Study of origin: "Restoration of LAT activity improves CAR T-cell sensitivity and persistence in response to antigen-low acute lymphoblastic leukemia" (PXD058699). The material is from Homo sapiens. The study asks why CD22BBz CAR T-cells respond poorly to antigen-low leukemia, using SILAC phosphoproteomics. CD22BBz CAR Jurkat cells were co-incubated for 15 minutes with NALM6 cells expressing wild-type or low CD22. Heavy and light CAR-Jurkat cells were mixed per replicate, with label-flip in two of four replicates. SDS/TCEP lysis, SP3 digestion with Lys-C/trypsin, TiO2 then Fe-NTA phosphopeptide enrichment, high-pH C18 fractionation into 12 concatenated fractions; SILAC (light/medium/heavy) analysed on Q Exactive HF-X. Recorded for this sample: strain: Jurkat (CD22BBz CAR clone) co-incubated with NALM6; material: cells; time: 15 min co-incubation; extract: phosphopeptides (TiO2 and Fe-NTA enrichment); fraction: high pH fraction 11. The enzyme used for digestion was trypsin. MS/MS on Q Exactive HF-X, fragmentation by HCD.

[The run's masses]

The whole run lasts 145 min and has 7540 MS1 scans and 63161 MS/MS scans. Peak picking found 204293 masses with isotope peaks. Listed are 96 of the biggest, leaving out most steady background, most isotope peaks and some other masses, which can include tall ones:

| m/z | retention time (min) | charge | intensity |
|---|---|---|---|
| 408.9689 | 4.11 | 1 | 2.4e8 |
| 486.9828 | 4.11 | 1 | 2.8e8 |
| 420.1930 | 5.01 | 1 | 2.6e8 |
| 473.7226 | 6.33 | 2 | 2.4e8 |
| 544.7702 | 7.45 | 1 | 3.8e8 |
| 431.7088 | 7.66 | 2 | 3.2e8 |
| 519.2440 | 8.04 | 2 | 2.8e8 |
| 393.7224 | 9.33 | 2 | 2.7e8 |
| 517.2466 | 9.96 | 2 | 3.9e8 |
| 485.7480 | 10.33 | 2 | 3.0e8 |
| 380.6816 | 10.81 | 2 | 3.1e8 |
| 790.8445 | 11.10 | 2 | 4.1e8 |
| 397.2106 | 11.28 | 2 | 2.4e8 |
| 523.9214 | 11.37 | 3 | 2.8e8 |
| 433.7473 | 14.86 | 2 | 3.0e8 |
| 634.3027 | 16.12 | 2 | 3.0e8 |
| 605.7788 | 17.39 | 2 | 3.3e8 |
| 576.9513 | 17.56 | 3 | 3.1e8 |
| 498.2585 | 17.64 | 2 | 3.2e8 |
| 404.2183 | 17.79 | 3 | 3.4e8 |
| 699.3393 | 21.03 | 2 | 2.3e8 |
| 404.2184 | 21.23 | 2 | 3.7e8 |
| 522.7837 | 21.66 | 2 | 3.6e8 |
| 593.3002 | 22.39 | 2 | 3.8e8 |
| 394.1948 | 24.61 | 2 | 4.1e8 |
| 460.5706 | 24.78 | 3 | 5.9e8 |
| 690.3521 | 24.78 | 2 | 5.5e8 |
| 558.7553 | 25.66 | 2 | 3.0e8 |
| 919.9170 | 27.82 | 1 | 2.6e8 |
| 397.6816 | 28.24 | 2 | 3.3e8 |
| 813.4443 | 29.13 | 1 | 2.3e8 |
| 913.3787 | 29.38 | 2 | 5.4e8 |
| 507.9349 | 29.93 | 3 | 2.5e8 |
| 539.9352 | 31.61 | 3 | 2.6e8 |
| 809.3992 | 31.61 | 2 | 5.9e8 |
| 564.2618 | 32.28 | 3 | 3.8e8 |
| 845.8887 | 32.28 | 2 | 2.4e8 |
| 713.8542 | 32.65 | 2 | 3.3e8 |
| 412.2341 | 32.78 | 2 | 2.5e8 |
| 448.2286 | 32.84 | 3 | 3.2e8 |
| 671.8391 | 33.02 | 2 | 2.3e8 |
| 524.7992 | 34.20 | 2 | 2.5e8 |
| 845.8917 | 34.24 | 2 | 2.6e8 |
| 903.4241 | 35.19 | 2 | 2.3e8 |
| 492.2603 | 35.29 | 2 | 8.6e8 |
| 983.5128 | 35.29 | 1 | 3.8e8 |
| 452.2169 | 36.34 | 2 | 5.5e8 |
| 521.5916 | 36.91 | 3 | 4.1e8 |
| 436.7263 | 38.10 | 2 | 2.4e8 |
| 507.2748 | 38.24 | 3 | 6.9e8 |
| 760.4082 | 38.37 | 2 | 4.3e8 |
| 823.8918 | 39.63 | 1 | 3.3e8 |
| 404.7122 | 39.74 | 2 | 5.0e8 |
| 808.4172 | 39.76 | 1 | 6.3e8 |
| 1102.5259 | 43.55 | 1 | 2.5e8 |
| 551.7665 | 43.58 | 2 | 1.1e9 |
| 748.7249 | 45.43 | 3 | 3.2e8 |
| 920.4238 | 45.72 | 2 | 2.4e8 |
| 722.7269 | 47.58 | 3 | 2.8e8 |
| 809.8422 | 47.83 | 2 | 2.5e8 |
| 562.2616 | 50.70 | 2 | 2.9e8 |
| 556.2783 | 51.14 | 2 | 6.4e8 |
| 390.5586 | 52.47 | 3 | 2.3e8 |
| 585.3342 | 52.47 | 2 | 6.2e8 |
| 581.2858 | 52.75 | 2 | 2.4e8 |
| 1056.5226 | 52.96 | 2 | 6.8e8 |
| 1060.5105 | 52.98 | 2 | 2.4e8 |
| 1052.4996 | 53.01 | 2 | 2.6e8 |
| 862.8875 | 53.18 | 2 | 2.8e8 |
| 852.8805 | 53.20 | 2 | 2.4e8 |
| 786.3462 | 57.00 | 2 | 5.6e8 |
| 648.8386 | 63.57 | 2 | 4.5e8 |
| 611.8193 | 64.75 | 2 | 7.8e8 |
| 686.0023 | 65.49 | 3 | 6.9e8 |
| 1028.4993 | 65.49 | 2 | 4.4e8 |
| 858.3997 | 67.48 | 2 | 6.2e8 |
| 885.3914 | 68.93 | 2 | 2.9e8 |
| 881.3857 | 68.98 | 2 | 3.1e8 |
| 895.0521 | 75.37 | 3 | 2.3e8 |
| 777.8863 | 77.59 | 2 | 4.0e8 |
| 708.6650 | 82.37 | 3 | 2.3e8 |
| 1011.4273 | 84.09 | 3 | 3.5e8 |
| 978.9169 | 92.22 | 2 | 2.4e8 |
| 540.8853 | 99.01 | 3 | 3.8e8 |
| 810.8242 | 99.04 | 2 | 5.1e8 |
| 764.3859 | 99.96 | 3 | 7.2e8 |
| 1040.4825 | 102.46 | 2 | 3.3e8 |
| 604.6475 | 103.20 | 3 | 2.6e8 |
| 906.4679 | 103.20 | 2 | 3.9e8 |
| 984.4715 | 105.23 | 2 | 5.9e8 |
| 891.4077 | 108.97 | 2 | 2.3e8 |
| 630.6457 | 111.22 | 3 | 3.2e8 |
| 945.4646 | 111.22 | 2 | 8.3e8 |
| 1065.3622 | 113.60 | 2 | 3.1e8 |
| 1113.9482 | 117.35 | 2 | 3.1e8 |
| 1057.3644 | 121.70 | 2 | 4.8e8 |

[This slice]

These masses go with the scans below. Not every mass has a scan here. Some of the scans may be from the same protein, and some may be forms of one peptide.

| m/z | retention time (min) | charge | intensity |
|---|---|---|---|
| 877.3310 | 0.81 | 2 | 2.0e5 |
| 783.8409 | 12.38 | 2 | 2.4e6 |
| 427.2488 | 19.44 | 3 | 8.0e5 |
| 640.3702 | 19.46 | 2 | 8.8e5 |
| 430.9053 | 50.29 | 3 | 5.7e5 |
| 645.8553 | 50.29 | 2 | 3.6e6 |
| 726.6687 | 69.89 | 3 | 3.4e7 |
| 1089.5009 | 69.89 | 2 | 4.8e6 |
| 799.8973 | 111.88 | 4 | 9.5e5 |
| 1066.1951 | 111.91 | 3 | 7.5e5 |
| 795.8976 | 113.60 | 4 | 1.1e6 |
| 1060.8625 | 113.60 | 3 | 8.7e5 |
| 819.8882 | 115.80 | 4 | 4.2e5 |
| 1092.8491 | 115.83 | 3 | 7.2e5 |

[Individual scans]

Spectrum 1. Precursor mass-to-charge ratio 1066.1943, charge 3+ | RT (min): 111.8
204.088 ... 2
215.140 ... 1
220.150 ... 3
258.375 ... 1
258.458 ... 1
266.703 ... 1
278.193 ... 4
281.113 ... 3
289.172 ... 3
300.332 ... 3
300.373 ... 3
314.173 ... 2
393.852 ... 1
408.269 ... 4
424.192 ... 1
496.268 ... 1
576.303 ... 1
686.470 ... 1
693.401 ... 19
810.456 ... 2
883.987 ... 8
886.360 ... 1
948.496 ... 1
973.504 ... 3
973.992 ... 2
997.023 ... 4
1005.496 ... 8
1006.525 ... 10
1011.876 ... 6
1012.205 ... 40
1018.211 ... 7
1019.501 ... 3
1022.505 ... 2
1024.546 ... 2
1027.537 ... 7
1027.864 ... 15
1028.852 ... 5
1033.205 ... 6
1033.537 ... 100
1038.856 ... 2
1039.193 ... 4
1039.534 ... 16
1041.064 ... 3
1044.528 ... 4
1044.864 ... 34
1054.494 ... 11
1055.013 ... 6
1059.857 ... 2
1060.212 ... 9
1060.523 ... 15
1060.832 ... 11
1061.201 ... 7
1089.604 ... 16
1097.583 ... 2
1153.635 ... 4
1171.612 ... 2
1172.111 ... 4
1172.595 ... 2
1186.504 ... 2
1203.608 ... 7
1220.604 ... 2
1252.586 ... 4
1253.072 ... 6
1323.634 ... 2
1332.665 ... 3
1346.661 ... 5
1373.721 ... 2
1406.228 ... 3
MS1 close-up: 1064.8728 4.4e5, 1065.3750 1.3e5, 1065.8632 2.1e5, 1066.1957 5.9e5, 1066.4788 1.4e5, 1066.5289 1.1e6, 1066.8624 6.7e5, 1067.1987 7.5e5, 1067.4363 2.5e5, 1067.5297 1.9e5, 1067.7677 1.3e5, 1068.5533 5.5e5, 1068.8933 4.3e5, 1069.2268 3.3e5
Ion assignments: 408.269 = y4+ | 693.401 = y7+ +GVE | 1089.604 = y11+ | 810.456 = y16++ | 883.987 = y17++ +F | 948.496 = y18++ +E | 997.023 = y19++ +P | 1153.635 = y22++ +LLS | 220.150 = b2+ +R(+6)G | 1054.494 = b18++ | 1252.586 = b22++ | 289.172 = b3-H3PO4+ | 1019.501 = b9-H3PO4+ | 1186.504 = b10-H2O+ | 1203.608 = b11-H3PO4+ | 1005.496 = b18-H3PO4++ | 1033.537 = prec-H3PO4+++ | 1044.864 = prec-CH4SO+++ | 1060.523 = prec-NH3+++
Candidate: R(+6)GS(ph)M(ox)NNELLSPEFGPVR(+6)DPLADGVEGLGR(+6), probable, 90%
Protein: Membrane-associated phosphatidylinositol transfer protein 1 (PITPNM1, O00562)

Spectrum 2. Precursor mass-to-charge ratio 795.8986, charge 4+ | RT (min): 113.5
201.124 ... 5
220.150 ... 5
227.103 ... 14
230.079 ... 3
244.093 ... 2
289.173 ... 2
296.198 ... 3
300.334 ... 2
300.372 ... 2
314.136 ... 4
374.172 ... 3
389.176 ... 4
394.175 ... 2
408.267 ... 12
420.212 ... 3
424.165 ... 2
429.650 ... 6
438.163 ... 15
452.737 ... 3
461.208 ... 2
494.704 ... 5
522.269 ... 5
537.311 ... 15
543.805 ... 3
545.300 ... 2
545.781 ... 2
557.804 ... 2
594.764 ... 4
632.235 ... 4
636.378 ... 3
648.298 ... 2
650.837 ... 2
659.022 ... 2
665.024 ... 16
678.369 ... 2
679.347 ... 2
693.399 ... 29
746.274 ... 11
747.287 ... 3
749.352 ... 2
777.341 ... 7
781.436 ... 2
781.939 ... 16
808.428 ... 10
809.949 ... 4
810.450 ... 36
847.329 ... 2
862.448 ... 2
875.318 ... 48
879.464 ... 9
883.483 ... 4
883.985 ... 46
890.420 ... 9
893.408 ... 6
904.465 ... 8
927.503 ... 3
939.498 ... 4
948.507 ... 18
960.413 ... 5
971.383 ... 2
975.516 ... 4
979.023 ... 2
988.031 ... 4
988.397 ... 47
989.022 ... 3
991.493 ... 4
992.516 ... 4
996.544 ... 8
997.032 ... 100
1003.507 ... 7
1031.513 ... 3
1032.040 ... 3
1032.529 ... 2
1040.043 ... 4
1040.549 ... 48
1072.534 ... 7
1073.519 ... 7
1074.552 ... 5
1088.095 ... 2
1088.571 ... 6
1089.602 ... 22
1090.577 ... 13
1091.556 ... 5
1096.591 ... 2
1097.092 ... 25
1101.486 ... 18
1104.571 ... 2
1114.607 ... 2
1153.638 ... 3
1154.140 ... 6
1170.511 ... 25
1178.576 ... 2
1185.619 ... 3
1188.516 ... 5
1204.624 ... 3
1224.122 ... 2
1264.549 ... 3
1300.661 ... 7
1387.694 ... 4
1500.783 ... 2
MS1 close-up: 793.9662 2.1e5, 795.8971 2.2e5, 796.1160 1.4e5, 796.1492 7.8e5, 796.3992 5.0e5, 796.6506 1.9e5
Against scan 1, the neutral mass is about 16.00 Da lighter. Shared peaks include that scan's y4+, y7+, y11+, y16++, y17++, y18++, y19++ and y22++.
Ion assignments: 408.267 = y4+ | 537.311 = y5+ +E | 636.378 = y6+ +V | 693.399 = y7+ +G | 808.428 = y8+ +D | 879.464 = y9+ +A | 1089.602 = y11+ +PL | 545.300 = y11++ | 1204.624 = y12+ +D | 781.939 = y15++ +PVR(+6) | 810.450 = y16++ +G | 883.985 = y17++ +F | 948.507 = y18++ +E | 997.032 = y19++ +P | 665.024 = y19+++ | 1040.549 = y20++ +S | 1097.092 = y21++ +L | 1153.638 = y22++ +L | 220.150 = b2+ +R(+6)G | 632.235 = b5+ +S(ph)MN | 746.274 = b6+ +N | 875.318 = b7+ +E | 438.163 = b7++ | 988.397 = b8+ +L | 494.704 = b8++ | 1101.486 = b9+ +L | 1188.516 = b10+ +S | 594.764 = b10++ | 975.516 = y10-NH3+ | 939.498 = y18-H2O++ | 988.031 = y19-H2O++ | 1032.040 = y20-NH3++ | 1088.095 = y21-H2O++ | 1088.571 = y21-NH3++ | 289.173 = b3-H3PO4+ | 420.212 = b4-H3PO4+ | 648.298 = b6-H3PO4+ | 777.341 = b7-H3PO4+ | 389.176 = b7-H3PO4++ | 429.650 = b7-NH3++ | 890.420 = b8-H3PO4+ | 971.383 = b8-NH3+ | 1003.507 = b9-H3PO4+ | 1170.511 = b10-H2O+ | 1178.576 = b21-NH3++ | 1224.122 = b23-H3PO4++ | 847.329 = a7+ | 960.413 = a8+ | 201.124 = int. LS | 227.103 = int. PE | 244.093 = int. NE | 314.136 = int. SPE | 374.172 = int. PEF | 1154.140 = y22++ isotope
Candidate: R(+6)GS(ph)MNNELLSPEFGPVR(+6)DPLADGVEGLGR(+6), confident, 99%
Protein: Membrane-associated phosphatidylinositol transfer protein 1 (PITPNM1, O00562)

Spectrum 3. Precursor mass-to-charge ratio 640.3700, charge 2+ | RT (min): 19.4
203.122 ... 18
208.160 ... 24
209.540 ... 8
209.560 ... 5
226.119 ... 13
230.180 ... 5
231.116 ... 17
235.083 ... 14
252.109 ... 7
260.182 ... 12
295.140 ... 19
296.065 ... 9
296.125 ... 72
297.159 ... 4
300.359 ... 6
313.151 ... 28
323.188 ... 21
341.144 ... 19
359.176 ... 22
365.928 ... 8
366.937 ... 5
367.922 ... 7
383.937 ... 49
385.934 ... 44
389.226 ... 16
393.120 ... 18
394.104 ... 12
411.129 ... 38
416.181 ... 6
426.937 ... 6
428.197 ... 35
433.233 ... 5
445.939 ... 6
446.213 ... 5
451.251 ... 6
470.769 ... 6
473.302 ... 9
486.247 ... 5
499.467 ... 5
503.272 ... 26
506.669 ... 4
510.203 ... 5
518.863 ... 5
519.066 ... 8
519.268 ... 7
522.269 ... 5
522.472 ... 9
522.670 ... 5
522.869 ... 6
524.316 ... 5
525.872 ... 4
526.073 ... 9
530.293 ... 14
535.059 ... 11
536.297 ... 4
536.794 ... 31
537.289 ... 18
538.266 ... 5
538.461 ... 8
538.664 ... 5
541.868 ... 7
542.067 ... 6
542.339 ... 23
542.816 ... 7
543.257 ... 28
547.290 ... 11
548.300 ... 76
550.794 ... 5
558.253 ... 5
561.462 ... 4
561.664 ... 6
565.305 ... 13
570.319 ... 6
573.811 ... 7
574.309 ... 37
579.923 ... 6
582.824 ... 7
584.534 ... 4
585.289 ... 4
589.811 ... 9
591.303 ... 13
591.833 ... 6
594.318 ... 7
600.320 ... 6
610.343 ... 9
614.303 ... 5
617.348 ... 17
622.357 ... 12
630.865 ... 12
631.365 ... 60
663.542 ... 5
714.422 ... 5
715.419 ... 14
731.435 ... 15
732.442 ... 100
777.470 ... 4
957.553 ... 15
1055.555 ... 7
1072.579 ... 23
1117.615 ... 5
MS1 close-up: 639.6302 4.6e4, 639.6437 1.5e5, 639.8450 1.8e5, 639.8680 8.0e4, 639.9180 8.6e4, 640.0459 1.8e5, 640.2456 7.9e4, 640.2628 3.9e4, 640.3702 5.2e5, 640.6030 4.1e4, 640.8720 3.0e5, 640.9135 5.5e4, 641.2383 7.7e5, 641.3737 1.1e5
Ion assignments: 208.160 = y2+ +GK(+4) | 323.188 = y3+ +D | 451.251 = y4+ +Q | 548.300 = y5+ +P | 777.470 = y7+ +PK(+4) | 1117.615 = y10+ +PEN | 260.182 = b2+ +R(+6)P | 389.226 = b3+ +E | 503.272 = b4+ +N | 600.320 = b5+ +P | 732.442 = b6+ +K(+4) | 957.553 = b8+ +PQ | 1072.579 = b9+ +D | 536.794 = b9++ | 565.305 = b10++ +G | 433.233 = y4-H2O+ | 530.293 = y5-H2O+ | 550.794 = y10-NH3++ | 715.419 = b6-NH3+ | 470.769 = b8-NH3++ | 1055.555 = b9-NH3+ | 631.365 = prec-H2O++ | 341.144 = int. PEN | 570.319 = int. PENPK(+4)
Candidate: R(+6)PENPK(+4)PQDGK(+4), confident, 99%
Protein: Y-box-binding protein 1 (YBX1, P67809)

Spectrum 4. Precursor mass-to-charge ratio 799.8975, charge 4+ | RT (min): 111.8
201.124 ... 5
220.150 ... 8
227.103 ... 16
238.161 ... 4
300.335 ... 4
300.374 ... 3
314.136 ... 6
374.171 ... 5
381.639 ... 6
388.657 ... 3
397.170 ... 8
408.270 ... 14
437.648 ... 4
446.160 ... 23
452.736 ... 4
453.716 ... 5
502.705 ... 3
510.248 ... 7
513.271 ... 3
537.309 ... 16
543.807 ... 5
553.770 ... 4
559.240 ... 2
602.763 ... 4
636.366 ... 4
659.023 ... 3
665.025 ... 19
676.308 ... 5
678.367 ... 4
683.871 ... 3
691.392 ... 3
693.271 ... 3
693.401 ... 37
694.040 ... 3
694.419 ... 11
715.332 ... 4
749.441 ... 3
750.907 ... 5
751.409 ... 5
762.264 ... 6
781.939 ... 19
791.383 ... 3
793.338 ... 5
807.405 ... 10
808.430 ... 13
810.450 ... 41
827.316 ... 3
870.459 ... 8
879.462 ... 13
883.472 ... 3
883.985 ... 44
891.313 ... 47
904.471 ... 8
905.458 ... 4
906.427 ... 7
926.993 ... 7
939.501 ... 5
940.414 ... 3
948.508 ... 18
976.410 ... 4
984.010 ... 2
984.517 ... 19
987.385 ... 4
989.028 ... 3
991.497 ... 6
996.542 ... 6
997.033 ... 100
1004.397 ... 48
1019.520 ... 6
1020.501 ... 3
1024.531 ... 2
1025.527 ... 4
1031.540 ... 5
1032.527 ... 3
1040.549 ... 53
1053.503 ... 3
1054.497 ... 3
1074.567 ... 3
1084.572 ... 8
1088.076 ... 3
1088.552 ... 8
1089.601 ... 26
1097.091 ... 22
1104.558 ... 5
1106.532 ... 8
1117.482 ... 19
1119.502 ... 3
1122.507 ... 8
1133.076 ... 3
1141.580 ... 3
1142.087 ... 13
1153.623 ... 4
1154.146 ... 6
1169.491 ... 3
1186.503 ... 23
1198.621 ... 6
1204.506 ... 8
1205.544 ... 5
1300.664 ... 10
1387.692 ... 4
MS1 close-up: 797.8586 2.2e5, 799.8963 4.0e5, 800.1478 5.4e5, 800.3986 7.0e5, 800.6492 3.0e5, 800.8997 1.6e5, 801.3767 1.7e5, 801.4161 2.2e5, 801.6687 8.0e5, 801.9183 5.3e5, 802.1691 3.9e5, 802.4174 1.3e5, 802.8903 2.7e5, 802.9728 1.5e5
The same neutral mass as scan 1, at another charge and at about the same time. Shared peaks include that scan's y4+, y7+, y11+, y16++, y17++, y18++, y19++ and y22++.
Ion assignments: 238.161 = y2+ +GR(+6) | 408.270 = y4+ +GL | 537.309 = y5+ +E | 693.401 = y7+ +GV | 808.430 = y8+ +D | 879.462 = y9+ +A | 1089.601 = y11+ +PL | 683.871 = y13++ +R(+6)D | 781.939 = y15++ +PV | 810.450 = y16++ +G | 883.985 = y17++ +F | 948.508 = y18++ +E | 997.033 = y19++ +P | 665.025 = y19+++ | 1040.549 = y20++ +S | 694.040 = y20+++ | 1097.091 = y21++ +L | 1153.623 = y22++ +L | 220.150 = b2+ +R(+6)G | 762.264 = b6+ | 381.639 = b6++ | 891.313 = b7+ +E | 446.160 = b7++ | 1004.397 = b8+ +L | 502.705 = b8++ | 1117.482 = b9+ +L | 559.240 = b9++ | 1204.506 = b10+ +S | 602.763 = b10++ | 1054.497 = b18++ | 939.501 = y18-H2O++ | 1031.540 = y20-H2O++ | 1088.076 = y21-H2O++ | 793.338 = b7-H3PO4+ | 827.316 = b7-CH4SO+ | 397.170 = b7-H3PO4++ | 437.648 = b7-NH3++ | 906.427 = b8-H3PO4+ | 453.716 = b8-H3PO4++ | 1106.532 = b10-H3PO4+ | 1186.503 = b10-H2O+ | 553.770 = b10-H3PO4++ | 201.124 = int. LS | 227.103 = int. PE | 314.136 = int. SPE | 374.171 = int. PEF
Candidate: R(+6)GS(ph)M(ox)NNELLSPEFGPVR(+6)DPLADGVEGLGR(+6), confident, 99%
Protein: Membrane-associated phosphatidylinositol transfer protein 1 (PITPNM1, O00562)

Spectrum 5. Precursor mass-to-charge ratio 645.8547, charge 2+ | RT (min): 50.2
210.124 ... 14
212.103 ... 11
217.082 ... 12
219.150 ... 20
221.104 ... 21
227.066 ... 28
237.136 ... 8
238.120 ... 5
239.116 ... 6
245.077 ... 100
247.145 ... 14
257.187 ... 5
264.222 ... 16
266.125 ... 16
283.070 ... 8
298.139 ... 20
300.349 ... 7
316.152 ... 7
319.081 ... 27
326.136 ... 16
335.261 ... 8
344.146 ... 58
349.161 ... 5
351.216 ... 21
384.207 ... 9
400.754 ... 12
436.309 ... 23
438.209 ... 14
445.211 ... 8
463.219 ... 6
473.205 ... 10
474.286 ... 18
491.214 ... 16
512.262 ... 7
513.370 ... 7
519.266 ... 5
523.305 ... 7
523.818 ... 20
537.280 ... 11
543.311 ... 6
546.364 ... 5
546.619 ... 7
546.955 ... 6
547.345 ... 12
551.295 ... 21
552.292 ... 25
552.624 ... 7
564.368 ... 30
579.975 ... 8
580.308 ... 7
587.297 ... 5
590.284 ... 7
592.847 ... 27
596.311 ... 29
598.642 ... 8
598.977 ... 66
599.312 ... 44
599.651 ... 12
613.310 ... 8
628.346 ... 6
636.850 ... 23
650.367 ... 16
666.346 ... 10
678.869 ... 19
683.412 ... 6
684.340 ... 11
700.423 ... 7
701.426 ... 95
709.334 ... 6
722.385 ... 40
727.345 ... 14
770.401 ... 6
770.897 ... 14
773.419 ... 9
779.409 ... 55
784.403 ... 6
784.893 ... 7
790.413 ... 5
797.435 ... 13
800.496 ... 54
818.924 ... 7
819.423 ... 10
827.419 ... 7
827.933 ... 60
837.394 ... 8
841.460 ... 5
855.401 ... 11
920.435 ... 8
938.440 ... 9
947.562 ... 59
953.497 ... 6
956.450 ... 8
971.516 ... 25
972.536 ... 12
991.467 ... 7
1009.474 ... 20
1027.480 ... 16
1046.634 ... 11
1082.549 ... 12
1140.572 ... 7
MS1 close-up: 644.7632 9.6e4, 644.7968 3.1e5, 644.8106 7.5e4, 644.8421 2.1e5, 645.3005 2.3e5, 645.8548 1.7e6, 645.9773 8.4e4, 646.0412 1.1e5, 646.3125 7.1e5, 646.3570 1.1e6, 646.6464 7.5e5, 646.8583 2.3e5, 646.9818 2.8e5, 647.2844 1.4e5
Ion assignments: 264.222 = y2+ +IK(+4) | 335.261 = y3+ +A | 436.309 = y4+ +T | 564.368 = y5+ +Q | 701.426 = y6+ +H | 351.216 = y6++ | 800.496 = y7+ +V | 400.754 = y7++ | 947.562 = y8+ +F | 474.286 = y8++ | 1046.634 = y9+ +V | 523.818 = y9++ | 245.077 = b2+ +ED | 344.146 = b3+ +V | 491.214 = b4+ +F | 590.284 = b5+ +V | 727.345 = b6+ +H | 855.401 = b7+ +Q | 956.450 = b8+ +T | 1027.480 = b9+ +A | 1140.572 = b10+ +I | 547.345 = y5-NH3+ | 683.412 = y6-H2O+ | 227.066 = b2-H2O+ | 326.136 = b3-H2O+ | 473.205 = b4-H2O+ | 709.334 = b6-H2O+ | 837.394 = b7-H2O+ | 938.440 = b8-H2O+ | 1009.474 = b9-H2O+ | 217.082 = a2+ | 316.152 = a3+ | 463.219 = a4+ | 636.850 = prec-H2O++ | 219.150 = int. VF-CO | 237.136 = int. VH | 247.145 = int. VF | 266.125 = int. HQ | 384.207 = int. FVH | 438.209 = int. HQTA | 512.262 = int. FVHQ
Candidate: EDVFVHQTAIK(+4), confident, 99%
Protein: Y-box-binding protein 1 (YBX1, P67809) (or a close relative)

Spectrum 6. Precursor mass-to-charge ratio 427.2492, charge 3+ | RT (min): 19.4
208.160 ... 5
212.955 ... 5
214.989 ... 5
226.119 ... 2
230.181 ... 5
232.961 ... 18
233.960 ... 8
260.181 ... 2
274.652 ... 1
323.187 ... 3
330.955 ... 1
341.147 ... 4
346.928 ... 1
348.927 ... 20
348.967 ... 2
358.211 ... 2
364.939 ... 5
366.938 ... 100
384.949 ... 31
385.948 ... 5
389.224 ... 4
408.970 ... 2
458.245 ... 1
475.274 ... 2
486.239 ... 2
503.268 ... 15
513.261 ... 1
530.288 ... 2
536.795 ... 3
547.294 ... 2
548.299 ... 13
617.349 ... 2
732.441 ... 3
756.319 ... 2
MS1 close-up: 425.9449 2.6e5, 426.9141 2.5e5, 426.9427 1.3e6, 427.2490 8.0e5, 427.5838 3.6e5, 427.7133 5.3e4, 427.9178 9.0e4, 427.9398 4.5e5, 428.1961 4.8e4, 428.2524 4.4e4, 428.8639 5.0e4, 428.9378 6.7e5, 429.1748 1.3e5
The same neutral mass as scan 3, at another charge and at about the same time. Shared peaks include that scan's b2+, b3+, b4+, b6+, b9++, y2+, y3+ and y5+.
Ion assignments: 208.160 = y2+ +GK(+4) | 323.187 = y3+ +D | 548.299 = y5+ +PQ | 274.652 = y5++ | 260.181 = b2+ +R(+6)P | 389.224 = b3+ +E | 503.268 = b4+ +N | 732.441 = b6+ +PK(+4) | 536.795 = b9++ +PQD | 530.288 = y5-H2O+ | 486.239 = b4-NH3+ | 358.211 = b6-NH3++ | 475.274 = a4+
Candidate: R(+6)PENPK(+4)PQDGK(+4), confident, 99%
Protein: Y-box-binding protein 1 (YBX1, P67809)

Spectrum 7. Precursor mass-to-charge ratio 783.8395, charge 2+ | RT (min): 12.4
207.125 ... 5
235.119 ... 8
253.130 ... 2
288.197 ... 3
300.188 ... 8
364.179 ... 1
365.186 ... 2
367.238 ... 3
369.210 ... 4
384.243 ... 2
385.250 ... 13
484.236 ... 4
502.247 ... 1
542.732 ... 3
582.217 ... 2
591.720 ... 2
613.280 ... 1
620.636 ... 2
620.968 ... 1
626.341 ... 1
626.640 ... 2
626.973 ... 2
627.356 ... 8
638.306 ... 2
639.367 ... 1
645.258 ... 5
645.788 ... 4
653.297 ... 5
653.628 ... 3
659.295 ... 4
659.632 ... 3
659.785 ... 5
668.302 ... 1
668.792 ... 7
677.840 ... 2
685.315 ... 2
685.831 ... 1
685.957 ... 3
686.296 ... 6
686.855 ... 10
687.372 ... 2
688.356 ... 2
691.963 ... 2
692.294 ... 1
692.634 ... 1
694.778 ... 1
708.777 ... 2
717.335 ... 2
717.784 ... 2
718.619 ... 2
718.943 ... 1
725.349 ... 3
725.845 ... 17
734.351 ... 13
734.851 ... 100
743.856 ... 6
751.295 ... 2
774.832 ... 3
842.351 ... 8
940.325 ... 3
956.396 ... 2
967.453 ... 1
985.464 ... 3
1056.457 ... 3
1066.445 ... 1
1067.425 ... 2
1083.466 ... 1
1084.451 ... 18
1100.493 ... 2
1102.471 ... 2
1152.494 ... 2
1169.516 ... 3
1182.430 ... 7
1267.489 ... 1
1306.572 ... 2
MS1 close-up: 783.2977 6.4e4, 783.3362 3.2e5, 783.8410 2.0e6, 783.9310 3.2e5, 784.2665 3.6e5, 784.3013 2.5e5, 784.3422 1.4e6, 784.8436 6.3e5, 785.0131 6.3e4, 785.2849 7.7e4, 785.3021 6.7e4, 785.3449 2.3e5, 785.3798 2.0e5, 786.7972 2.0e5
Ion assignments: 288.197 = y2+ +HK(+4) | 385.250 = y3+ +P | 627.356 = y6+ +GGQ | 985.464 = y9+ +END | 1100.493 = y10+ +D | 1267.489 = y11+ +S(ph) | 300.188 = b2+ +R(+6)H | 582.217 = b4+ +S(ph)D | 940.325 = b7+ +END | 1182.430 = b10+ +GGQ | 591.720 = b10++ | 708.777 = b12++ +PH | 367.238 = y3-H2O+ | 725.349 = y7-NH3+ | 967.453 = y9-H2O+ | 1083.466 = y10-NH3+ | 1169.516 = y11-H3PO4+ | 1306.572 = y12-H3PO4+ | 369.210 = b3-H3PO4+ | 484.236 = b4-H3PO4+ | 613.280 = b5-H3PO4+ | 842.351 = b7-H3PO4+ | 956.396 = b9-H3PO4+ | 1084.451 = b10-H3PO4+ | 542.732 = b10-H3PO4++ | 659.785 = b12-H3PO4++ | 734.851 = prec-H3PO4++ | 774.832 = prec-H2O++ | 207.125 = int. PH-CO | 235.119 = int. PH
Candidate: R(+6)HS(ph)DENDGGQPHK(+4), confident, 99%
Protein: Nuclear cap-binding protein subunit 1 (NCBP1, Q09161)

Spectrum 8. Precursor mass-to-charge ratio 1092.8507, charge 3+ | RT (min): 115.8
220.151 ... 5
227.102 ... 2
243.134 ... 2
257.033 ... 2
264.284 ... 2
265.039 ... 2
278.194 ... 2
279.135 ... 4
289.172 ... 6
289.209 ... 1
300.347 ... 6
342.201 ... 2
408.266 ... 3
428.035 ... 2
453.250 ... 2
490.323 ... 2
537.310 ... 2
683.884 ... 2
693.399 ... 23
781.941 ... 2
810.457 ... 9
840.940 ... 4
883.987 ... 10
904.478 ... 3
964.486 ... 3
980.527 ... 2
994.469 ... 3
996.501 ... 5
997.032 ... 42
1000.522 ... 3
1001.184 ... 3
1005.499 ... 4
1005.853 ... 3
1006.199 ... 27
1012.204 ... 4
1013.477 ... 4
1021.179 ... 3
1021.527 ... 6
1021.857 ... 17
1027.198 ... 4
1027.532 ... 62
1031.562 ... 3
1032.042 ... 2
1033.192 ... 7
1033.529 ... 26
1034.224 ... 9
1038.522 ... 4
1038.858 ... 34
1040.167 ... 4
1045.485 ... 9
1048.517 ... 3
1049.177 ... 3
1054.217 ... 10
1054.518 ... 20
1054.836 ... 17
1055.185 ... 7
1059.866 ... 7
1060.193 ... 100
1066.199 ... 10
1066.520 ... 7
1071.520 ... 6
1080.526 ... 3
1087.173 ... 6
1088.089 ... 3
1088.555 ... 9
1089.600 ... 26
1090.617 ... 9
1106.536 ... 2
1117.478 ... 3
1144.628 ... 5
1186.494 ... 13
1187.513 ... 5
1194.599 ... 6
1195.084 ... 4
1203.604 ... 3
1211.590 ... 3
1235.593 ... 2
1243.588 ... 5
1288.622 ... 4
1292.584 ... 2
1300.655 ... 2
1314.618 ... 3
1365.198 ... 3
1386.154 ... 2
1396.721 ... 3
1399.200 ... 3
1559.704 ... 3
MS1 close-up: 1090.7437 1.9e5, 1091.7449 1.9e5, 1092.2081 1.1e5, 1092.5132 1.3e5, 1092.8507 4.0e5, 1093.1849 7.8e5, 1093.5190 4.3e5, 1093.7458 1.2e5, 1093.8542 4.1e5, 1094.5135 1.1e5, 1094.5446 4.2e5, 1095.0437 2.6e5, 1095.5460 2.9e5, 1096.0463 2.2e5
Compared with scan 1, the neutral mass is about 79.97 Da heavier. Recurring here: scan 1's b2+, y4+, y7+, y11+, y16++, y17++ and y19++. Shifted by that mass, divided by the ion's charge: scan 1's b22++ to 1292.584.
Ion assignments: 408.266 = y4+ | 537.310 = y5+ +E | 693.399 = y7+ +GV | 1089.600 = y11+ | 683.884 = y13++ +R(+6)D | 781.941 = y15++ +PV | 810.457 = y16++ +G | 883.987 = y17++ +F | 997.032 = y19++ +PE | 1080.526 = y20++ +S(ph) | 220.151 = b2+ +R(+6)G | 1117.478 = b9+ | 1292.584 = b22++ | 1031.562 = y20-H3PO4++ | 1071.520 = y20-H2O++ | 1088.089 = y21-H3PO4++ | 1144.628 = y22-H3PO4++ | 1396.721 = y26-H3PO4++ | 289.172 = b3-H3PO4+ | 1186.494 = b10-H3PO4+ | 1045.485 = b18-H3PO4++ | 1243.588 = b22-H3PO4++ | 1386.154 = b25-H3PO4++ | 1060.193 = prec-H3PO4+++ | 1087.173 = prec-NH3+++ | 227.102 = int. PE | 243.134 = int. EL
Candidate: R(+6)GS(ph)M(ox)NNELLS(ph)PEFGPVR(+6)DPLADGVEGLGR(+6), confident, 99%
Protein: Membrane-associated phosphatidylinositol transfer protein 1 (PITPNM1, O00562)

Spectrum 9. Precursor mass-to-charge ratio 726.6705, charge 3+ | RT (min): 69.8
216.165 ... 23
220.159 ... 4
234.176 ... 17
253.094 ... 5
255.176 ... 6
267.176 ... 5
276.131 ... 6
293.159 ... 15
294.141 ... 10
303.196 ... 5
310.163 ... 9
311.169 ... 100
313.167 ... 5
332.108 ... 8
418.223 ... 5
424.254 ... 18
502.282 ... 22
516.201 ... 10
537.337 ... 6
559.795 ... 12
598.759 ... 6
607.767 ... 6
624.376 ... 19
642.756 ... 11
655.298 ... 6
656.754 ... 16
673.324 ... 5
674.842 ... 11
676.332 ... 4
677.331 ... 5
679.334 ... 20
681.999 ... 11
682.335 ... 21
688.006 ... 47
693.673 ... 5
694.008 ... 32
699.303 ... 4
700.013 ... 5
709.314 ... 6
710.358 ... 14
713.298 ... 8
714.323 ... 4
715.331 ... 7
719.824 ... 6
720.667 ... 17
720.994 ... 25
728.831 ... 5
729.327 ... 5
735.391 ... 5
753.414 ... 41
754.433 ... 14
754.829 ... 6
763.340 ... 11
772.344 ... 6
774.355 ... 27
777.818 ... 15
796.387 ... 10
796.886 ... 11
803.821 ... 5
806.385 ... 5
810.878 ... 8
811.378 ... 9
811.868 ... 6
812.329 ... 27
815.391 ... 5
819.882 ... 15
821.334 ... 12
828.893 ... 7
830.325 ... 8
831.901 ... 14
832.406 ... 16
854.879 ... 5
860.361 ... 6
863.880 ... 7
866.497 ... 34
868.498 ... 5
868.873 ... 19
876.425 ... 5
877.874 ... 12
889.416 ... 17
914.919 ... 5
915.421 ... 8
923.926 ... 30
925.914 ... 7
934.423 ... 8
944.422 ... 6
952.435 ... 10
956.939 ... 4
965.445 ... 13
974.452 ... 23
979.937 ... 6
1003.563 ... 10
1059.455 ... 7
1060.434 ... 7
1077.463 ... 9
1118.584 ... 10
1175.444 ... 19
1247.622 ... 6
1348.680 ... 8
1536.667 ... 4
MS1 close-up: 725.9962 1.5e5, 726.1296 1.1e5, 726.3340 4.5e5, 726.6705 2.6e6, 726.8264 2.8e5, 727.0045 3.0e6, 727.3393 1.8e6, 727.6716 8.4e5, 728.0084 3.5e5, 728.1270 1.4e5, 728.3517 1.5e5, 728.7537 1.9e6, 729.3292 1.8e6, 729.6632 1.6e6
Ion assignments: 311.169 = y2+ +C(cam)K(+4) | 424.254 = y3+ +I | 537.337 = y4+ +L | 624.376 = y5+ +S | 753.414 = y6+ +E | 866.497 = y7+ +L | 1003.563 = y8+ +H | 502.282 = y8++ | 1118.584 = y9+ +D | 559.795 = y9++ | 1247.622 = y10+ +E | 1348.680 = y11+ +T | 674.842 = y11++ | 796.387 = y13++ +NE | 831.901 = y14++ +A | 889.416 = y15++ +D | 234.176 = b2+ +K(+4)T | 516.201 = b4+ +S(ph)D | 830.325 = b7+ +ANE | 1175.444 = b10+ +TED | 656.754 = b11++ +H | 713.298 = b12++ +L | 777.818 = b13++ +E | 821.334 = b14++ +S | 877.874 = b15++ +L | 934.423 = b16++ +I | 293.159 = y2-H2O+ | 294.141 = y2-NH3+ | 923.926 = y16-H3PO4++ | 974.452 = y17-H3PO4++ | 216.165 = b2-H2O+ | 303.196 = b3-H3PO4+ | 418.223 = b4-H3PO4+ | 1077.463 = b10-H3PO4+ | 607.767 = b11-H3PO4++ | 728.831 = b13-H3PO4++ | 772.344 = b14-H3PO4++ | 812.329 = b14-H2O++ | 828.893 = b15-H3PO4++ | 868.873 = b15-H2O++ | 925.914 = b16-NH3++ | 965.445 = b17-H3PO4++ | 694.008 = prec-H3PO4+++ | 720.667 = prec-H2O+++ | 720.994 = prec-NH3+++ | 253.094 = int. DH | 729.327 = b13-H3PO4++ isotope | 796.886 = y13++ isotope | 832.406 = y14++ isotope
Candidate: K(+4)TS(ph)DANETEDHLESLIC(cam)K(+4), confident, 98%
Protein: Nuclear cap-binding protein subunit 1 (NCBP1, Q09161)

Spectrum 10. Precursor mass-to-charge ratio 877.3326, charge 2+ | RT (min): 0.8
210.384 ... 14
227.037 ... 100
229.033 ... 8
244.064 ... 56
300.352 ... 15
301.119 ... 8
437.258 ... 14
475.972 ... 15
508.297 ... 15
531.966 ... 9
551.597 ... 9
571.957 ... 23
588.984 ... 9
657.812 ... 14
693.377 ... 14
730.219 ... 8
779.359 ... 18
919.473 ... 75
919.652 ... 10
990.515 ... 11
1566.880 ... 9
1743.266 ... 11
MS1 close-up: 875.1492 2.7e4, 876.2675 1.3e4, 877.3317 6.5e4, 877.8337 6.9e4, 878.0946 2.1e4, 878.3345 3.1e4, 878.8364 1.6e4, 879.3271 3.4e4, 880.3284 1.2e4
Ion assignments: 437.258 = y3+ +QQR(+6) | 508.297 = y4+ +A | 693.377 = y6+ +GQ | 919.473 = y8+ +PE | 990.515 = y9+ +A | 301.119 = b3+ +NEG
Candidate: NEGS(ph)ES(ph)APEGQAQQR(+6), probable, 90%
Protein: Y-box-binding protein 1 (YBX1, P67809)

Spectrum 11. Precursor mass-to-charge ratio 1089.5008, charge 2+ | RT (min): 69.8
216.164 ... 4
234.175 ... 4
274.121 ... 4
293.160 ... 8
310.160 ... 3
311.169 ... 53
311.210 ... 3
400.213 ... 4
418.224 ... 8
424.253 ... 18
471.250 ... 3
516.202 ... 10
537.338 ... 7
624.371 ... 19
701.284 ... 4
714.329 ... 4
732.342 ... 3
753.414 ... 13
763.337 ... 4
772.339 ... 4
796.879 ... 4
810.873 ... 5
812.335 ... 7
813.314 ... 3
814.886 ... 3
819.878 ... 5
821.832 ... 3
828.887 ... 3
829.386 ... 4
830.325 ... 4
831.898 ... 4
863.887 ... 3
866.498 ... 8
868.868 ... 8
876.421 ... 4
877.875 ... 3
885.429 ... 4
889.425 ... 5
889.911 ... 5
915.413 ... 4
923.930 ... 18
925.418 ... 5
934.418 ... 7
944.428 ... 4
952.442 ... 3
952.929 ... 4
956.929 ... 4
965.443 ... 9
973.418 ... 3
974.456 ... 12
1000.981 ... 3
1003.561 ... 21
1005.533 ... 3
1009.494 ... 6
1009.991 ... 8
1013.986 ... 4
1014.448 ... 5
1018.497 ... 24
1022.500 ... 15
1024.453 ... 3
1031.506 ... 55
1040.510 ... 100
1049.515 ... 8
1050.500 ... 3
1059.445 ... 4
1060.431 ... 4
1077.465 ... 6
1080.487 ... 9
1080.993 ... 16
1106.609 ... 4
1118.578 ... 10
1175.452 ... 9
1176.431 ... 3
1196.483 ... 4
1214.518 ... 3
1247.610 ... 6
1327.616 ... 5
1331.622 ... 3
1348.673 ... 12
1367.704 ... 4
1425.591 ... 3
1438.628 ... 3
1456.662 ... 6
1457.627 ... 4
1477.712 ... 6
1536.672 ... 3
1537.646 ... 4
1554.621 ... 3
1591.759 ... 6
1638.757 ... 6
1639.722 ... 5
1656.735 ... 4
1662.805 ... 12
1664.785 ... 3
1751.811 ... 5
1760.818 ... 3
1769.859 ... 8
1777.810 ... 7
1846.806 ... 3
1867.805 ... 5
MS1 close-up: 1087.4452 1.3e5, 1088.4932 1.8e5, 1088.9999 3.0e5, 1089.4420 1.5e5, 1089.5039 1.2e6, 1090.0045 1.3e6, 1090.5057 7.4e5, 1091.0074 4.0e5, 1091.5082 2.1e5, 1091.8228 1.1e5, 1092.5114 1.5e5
Same neutral mass as scan 9, in a different charge state and at about the same time. The peaks in common include that scan's y6+, y7+, y8+, y9+, y10+, y11+, y14++ and y15++.
Ion assignments: 311.169 = y2+ +C(cam)K(+4) | 424.253 = y3+ +I | 537.338 = y4+ +L | 624.371 = y5+ +S | 753.414 = y6+ +E | 866.498 = y7+ +L | 1003.561 = y8+ +H | 1118.578 = y9+ +D | 1247.610 = y10+ +E | 1348.673 = y11+ +T | 1477.712 = y12+ +E | 1591.759 = y13+ +N | 1662.805 = y14+ +A | 831.898 = y14++ | 1777.810 = y15+ +D | 889.425 = y15++ | 234.175 = b2+ +K(+4)T | 516.202 = b4+ +S(ph)D | 701.284 = b6+ +AN | 830.325 = b7+ +E | 1060.431 = b9+ +TE | 1175.452 = b10+ +D | 1425.591 = b12+ +HL | 1554.621 = b13+ +E | 877.875 = b15++ +SL | 1867.805 = b16+ +I | 934.418 = b16++ | 1014.448 = b17++ +C(cam) | 293.160 = y2-H2O+ | 1331.622 = y11-NH3+ | 1760.818 = y15-NH3+ | 923.930 = y16-H3PO4++ | 974.456 = y17-H3PO4++ | 216.164 = b2-H2O+ | 418.224 = b4-H3PO4+ | 732.342 = b7-H3PO4+ | 1077.465 = b10-H3PO4+ | 1214.518 = b11-H3PO4+ | 1327.616 = b12-H3PO4+ | 1456.662 = b13-H3PO4+ | 772.339 = b14-H3PO4++ | 812.335 = b14-H2O++ | 1656.735 = b15-H3PO4+ | 828.887 = b15-H3PO4++ | 868.868 = b15-H2O++ | 1769.859 = b16-H3PO4+ | 885.429 = b16-H3PO4++ | 925.418 = b16-H2O++ | 965.443 = b17-H3PO4++ | 1040.510 = prec-H3PO4++ | 1080.487 = prec-H2O++ | 1080.993 = prec-NH3++ | 274.121 = int. IC(cam) | 829.386 = b15-H3PO4++ isotope
Candidate: K(+4)TS(ph)DANETEDHLESLIC(cam)K(+4), probable, 95%
Protein: Nuclear cap-binding protein subunit 1 (NCBP1, Q09161)

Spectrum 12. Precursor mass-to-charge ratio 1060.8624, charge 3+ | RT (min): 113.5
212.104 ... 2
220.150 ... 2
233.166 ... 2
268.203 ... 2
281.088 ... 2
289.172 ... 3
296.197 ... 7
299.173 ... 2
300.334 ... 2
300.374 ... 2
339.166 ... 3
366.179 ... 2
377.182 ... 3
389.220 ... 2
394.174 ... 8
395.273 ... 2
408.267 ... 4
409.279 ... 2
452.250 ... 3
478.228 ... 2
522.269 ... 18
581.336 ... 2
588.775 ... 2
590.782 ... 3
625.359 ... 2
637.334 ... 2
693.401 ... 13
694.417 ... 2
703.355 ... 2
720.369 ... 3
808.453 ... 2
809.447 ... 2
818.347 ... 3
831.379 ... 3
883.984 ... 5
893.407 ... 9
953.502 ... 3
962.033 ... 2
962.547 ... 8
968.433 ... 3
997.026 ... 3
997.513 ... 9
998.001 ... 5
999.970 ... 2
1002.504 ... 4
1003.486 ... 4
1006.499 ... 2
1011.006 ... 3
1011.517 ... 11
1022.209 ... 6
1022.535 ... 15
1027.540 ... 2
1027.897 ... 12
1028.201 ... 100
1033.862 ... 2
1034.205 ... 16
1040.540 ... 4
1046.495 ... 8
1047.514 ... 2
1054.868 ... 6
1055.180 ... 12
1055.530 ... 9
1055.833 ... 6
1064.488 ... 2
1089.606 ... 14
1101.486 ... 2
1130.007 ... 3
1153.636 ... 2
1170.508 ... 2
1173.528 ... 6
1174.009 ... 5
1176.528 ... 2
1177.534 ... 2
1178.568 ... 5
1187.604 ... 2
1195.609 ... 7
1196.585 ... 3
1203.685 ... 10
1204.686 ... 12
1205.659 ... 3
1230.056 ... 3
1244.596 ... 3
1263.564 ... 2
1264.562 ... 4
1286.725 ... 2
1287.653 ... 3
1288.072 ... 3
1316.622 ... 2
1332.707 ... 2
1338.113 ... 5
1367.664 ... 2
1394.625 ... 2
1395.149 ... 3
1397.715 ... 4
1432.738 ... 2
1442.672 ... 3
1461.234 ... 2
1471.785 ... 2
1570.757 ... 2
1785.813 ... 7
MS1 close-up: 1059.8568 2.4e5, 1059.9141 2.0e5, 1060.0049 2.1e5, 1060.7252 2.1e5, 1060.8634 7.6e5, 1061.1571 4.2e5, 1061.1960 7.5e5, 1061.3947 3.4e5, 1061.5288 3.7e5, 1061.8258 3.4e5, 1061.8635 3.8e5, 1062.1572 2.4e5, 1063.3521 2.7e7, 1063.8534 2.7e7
Same neutral mass as scan 2, at another charge and at about the same time. The peaks in common include scan 2's b9+, y4+, y7+, y11+, y17++, y19++, y20++ and y22++.
Ion assignments: 408.267 = y4+ | 693.401 = y7+ +GVE | 1089.606 = y11+ | 883.984 = y17++ | 997.026 = y19++ +PE | 1040.540 = y20++ +S | 1153.636 = y22++ +LL | 1397.715 = y26++ | 220.150 = b2+ +R(+6)G | 1101.486 = b9+ | 1046.495 = b18++ | 1244.596 = b22++ | 289.172 = b3-H3PO4+ | 1170.508 = b10-H2O+ | 1187.604 = b11-H3PO4+ | 1316.622 = b12-H3PO4+ | 997.513 = b18-H3PO4++ | 1178.568 = b21-NH3++ | 1195.609 = b22-H3PO4++ | 1028.201 = prec-H3PO4+++ | 1054.868 = prec-H2O+++ | 1055.180 = prec-NH3+++
Candidate: R(+6)GS(ph)MNNELLSPEFGPVR(+6)DPLADGVEGLGR(+6), probable, 90%
Protein: Membrane-associated phosphatidylinositol transfer protein 1 (PITPNM1, O00562)

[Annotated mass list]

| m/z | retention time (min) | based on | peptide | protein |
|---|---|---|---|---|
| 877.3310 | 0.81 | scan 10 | NEGS(ph)ES(ph)APEGQAQQR(+6) | YBX1 |
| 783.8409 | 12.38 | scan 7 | R(+6)HS(ph)DENDGGQPHK(+4) | NCBP1 |
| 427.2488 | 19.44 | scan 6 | R(+6)PENPK(+4)PQDGK(+4) | YBX1 |
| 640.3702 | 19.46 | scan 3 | R(+6)PENPK(+4)PQDGK(+4) | YBX1 |
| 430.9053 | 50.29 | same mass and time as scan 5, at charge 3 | EDVFVHQTAIK(+4) | YBX1 (or a close relative) |
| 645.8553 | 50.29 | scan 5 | EDVFVHQTAIK(+4) | YBX1 (or a close relative) |
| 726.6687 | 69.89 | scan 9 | K(+4)TS(ph)DANETEDHLESLIC(cam)K(+4) | NCBP1 |
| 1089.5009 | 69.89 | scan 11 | K(+4)TS(ph)DANETEDHLESLIC(cam)K(+4) | NCBP1 |
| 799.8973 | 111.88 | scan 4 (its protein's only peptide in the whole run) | R(+6)GS(ph)M(ox)NNELLSPEFGPVR(+6)DPLADGVEGLGR(+6) | PITPNM1 (rests on one peptide) |
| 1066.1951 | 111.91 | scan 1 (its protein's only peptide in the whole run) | R(+6)GS(ph)M(ox)NNELLSPEFGPVR(+6)DPLADGVEGLGR(+6) | PITPNM1 (rests on one peptide) |
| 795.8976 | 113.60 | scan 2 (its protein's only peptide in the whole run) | R(+6)GS(ph)MNNELLSPEFGPVR(+6)DPLADGVEGLGR(+6) | PITPNM1 (rests on one peptide) |
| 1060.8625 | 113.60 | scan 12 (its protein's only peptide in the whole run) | R(+6)GS(ph)MNNELLSPEFGPVR(+6)DPLADGVEGLGR(+6) | PITPNM1 (rests on one peptide) |
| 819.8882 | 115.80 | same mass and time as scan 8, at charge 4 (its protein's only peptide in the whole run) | R(+6)GS(ph)M(ox)NNELLS(ph)PEFGPVR(+6)DPLADGVEGLGR(+6) | PITPNM1 (rests on one peptide) |
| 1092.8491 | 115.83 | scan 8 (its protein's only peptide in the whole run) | R(+6)GS(ph)M(ox)NNELLS(ph)PEFGPVR(+6)DPLADGVEGLGR(+6) | PITPNM1 (rests on one peptide) |

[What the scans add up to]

- Scans 3, 5, 6 and 10: 3 peptides of Y-box-binding protein 1 (YBX1, P67809). These scans cover residues 82-92, 171-185 and 291-301 of its 324 residues. 1 of the peptides could also come from a close relative.
- Scans 7, 9 and 11: 2 peptides of Nuclear cap-binding protein subunit 1 (NCBP1, Q09161). These scans cover residues 5-17 and 20-37 of its 790 residues.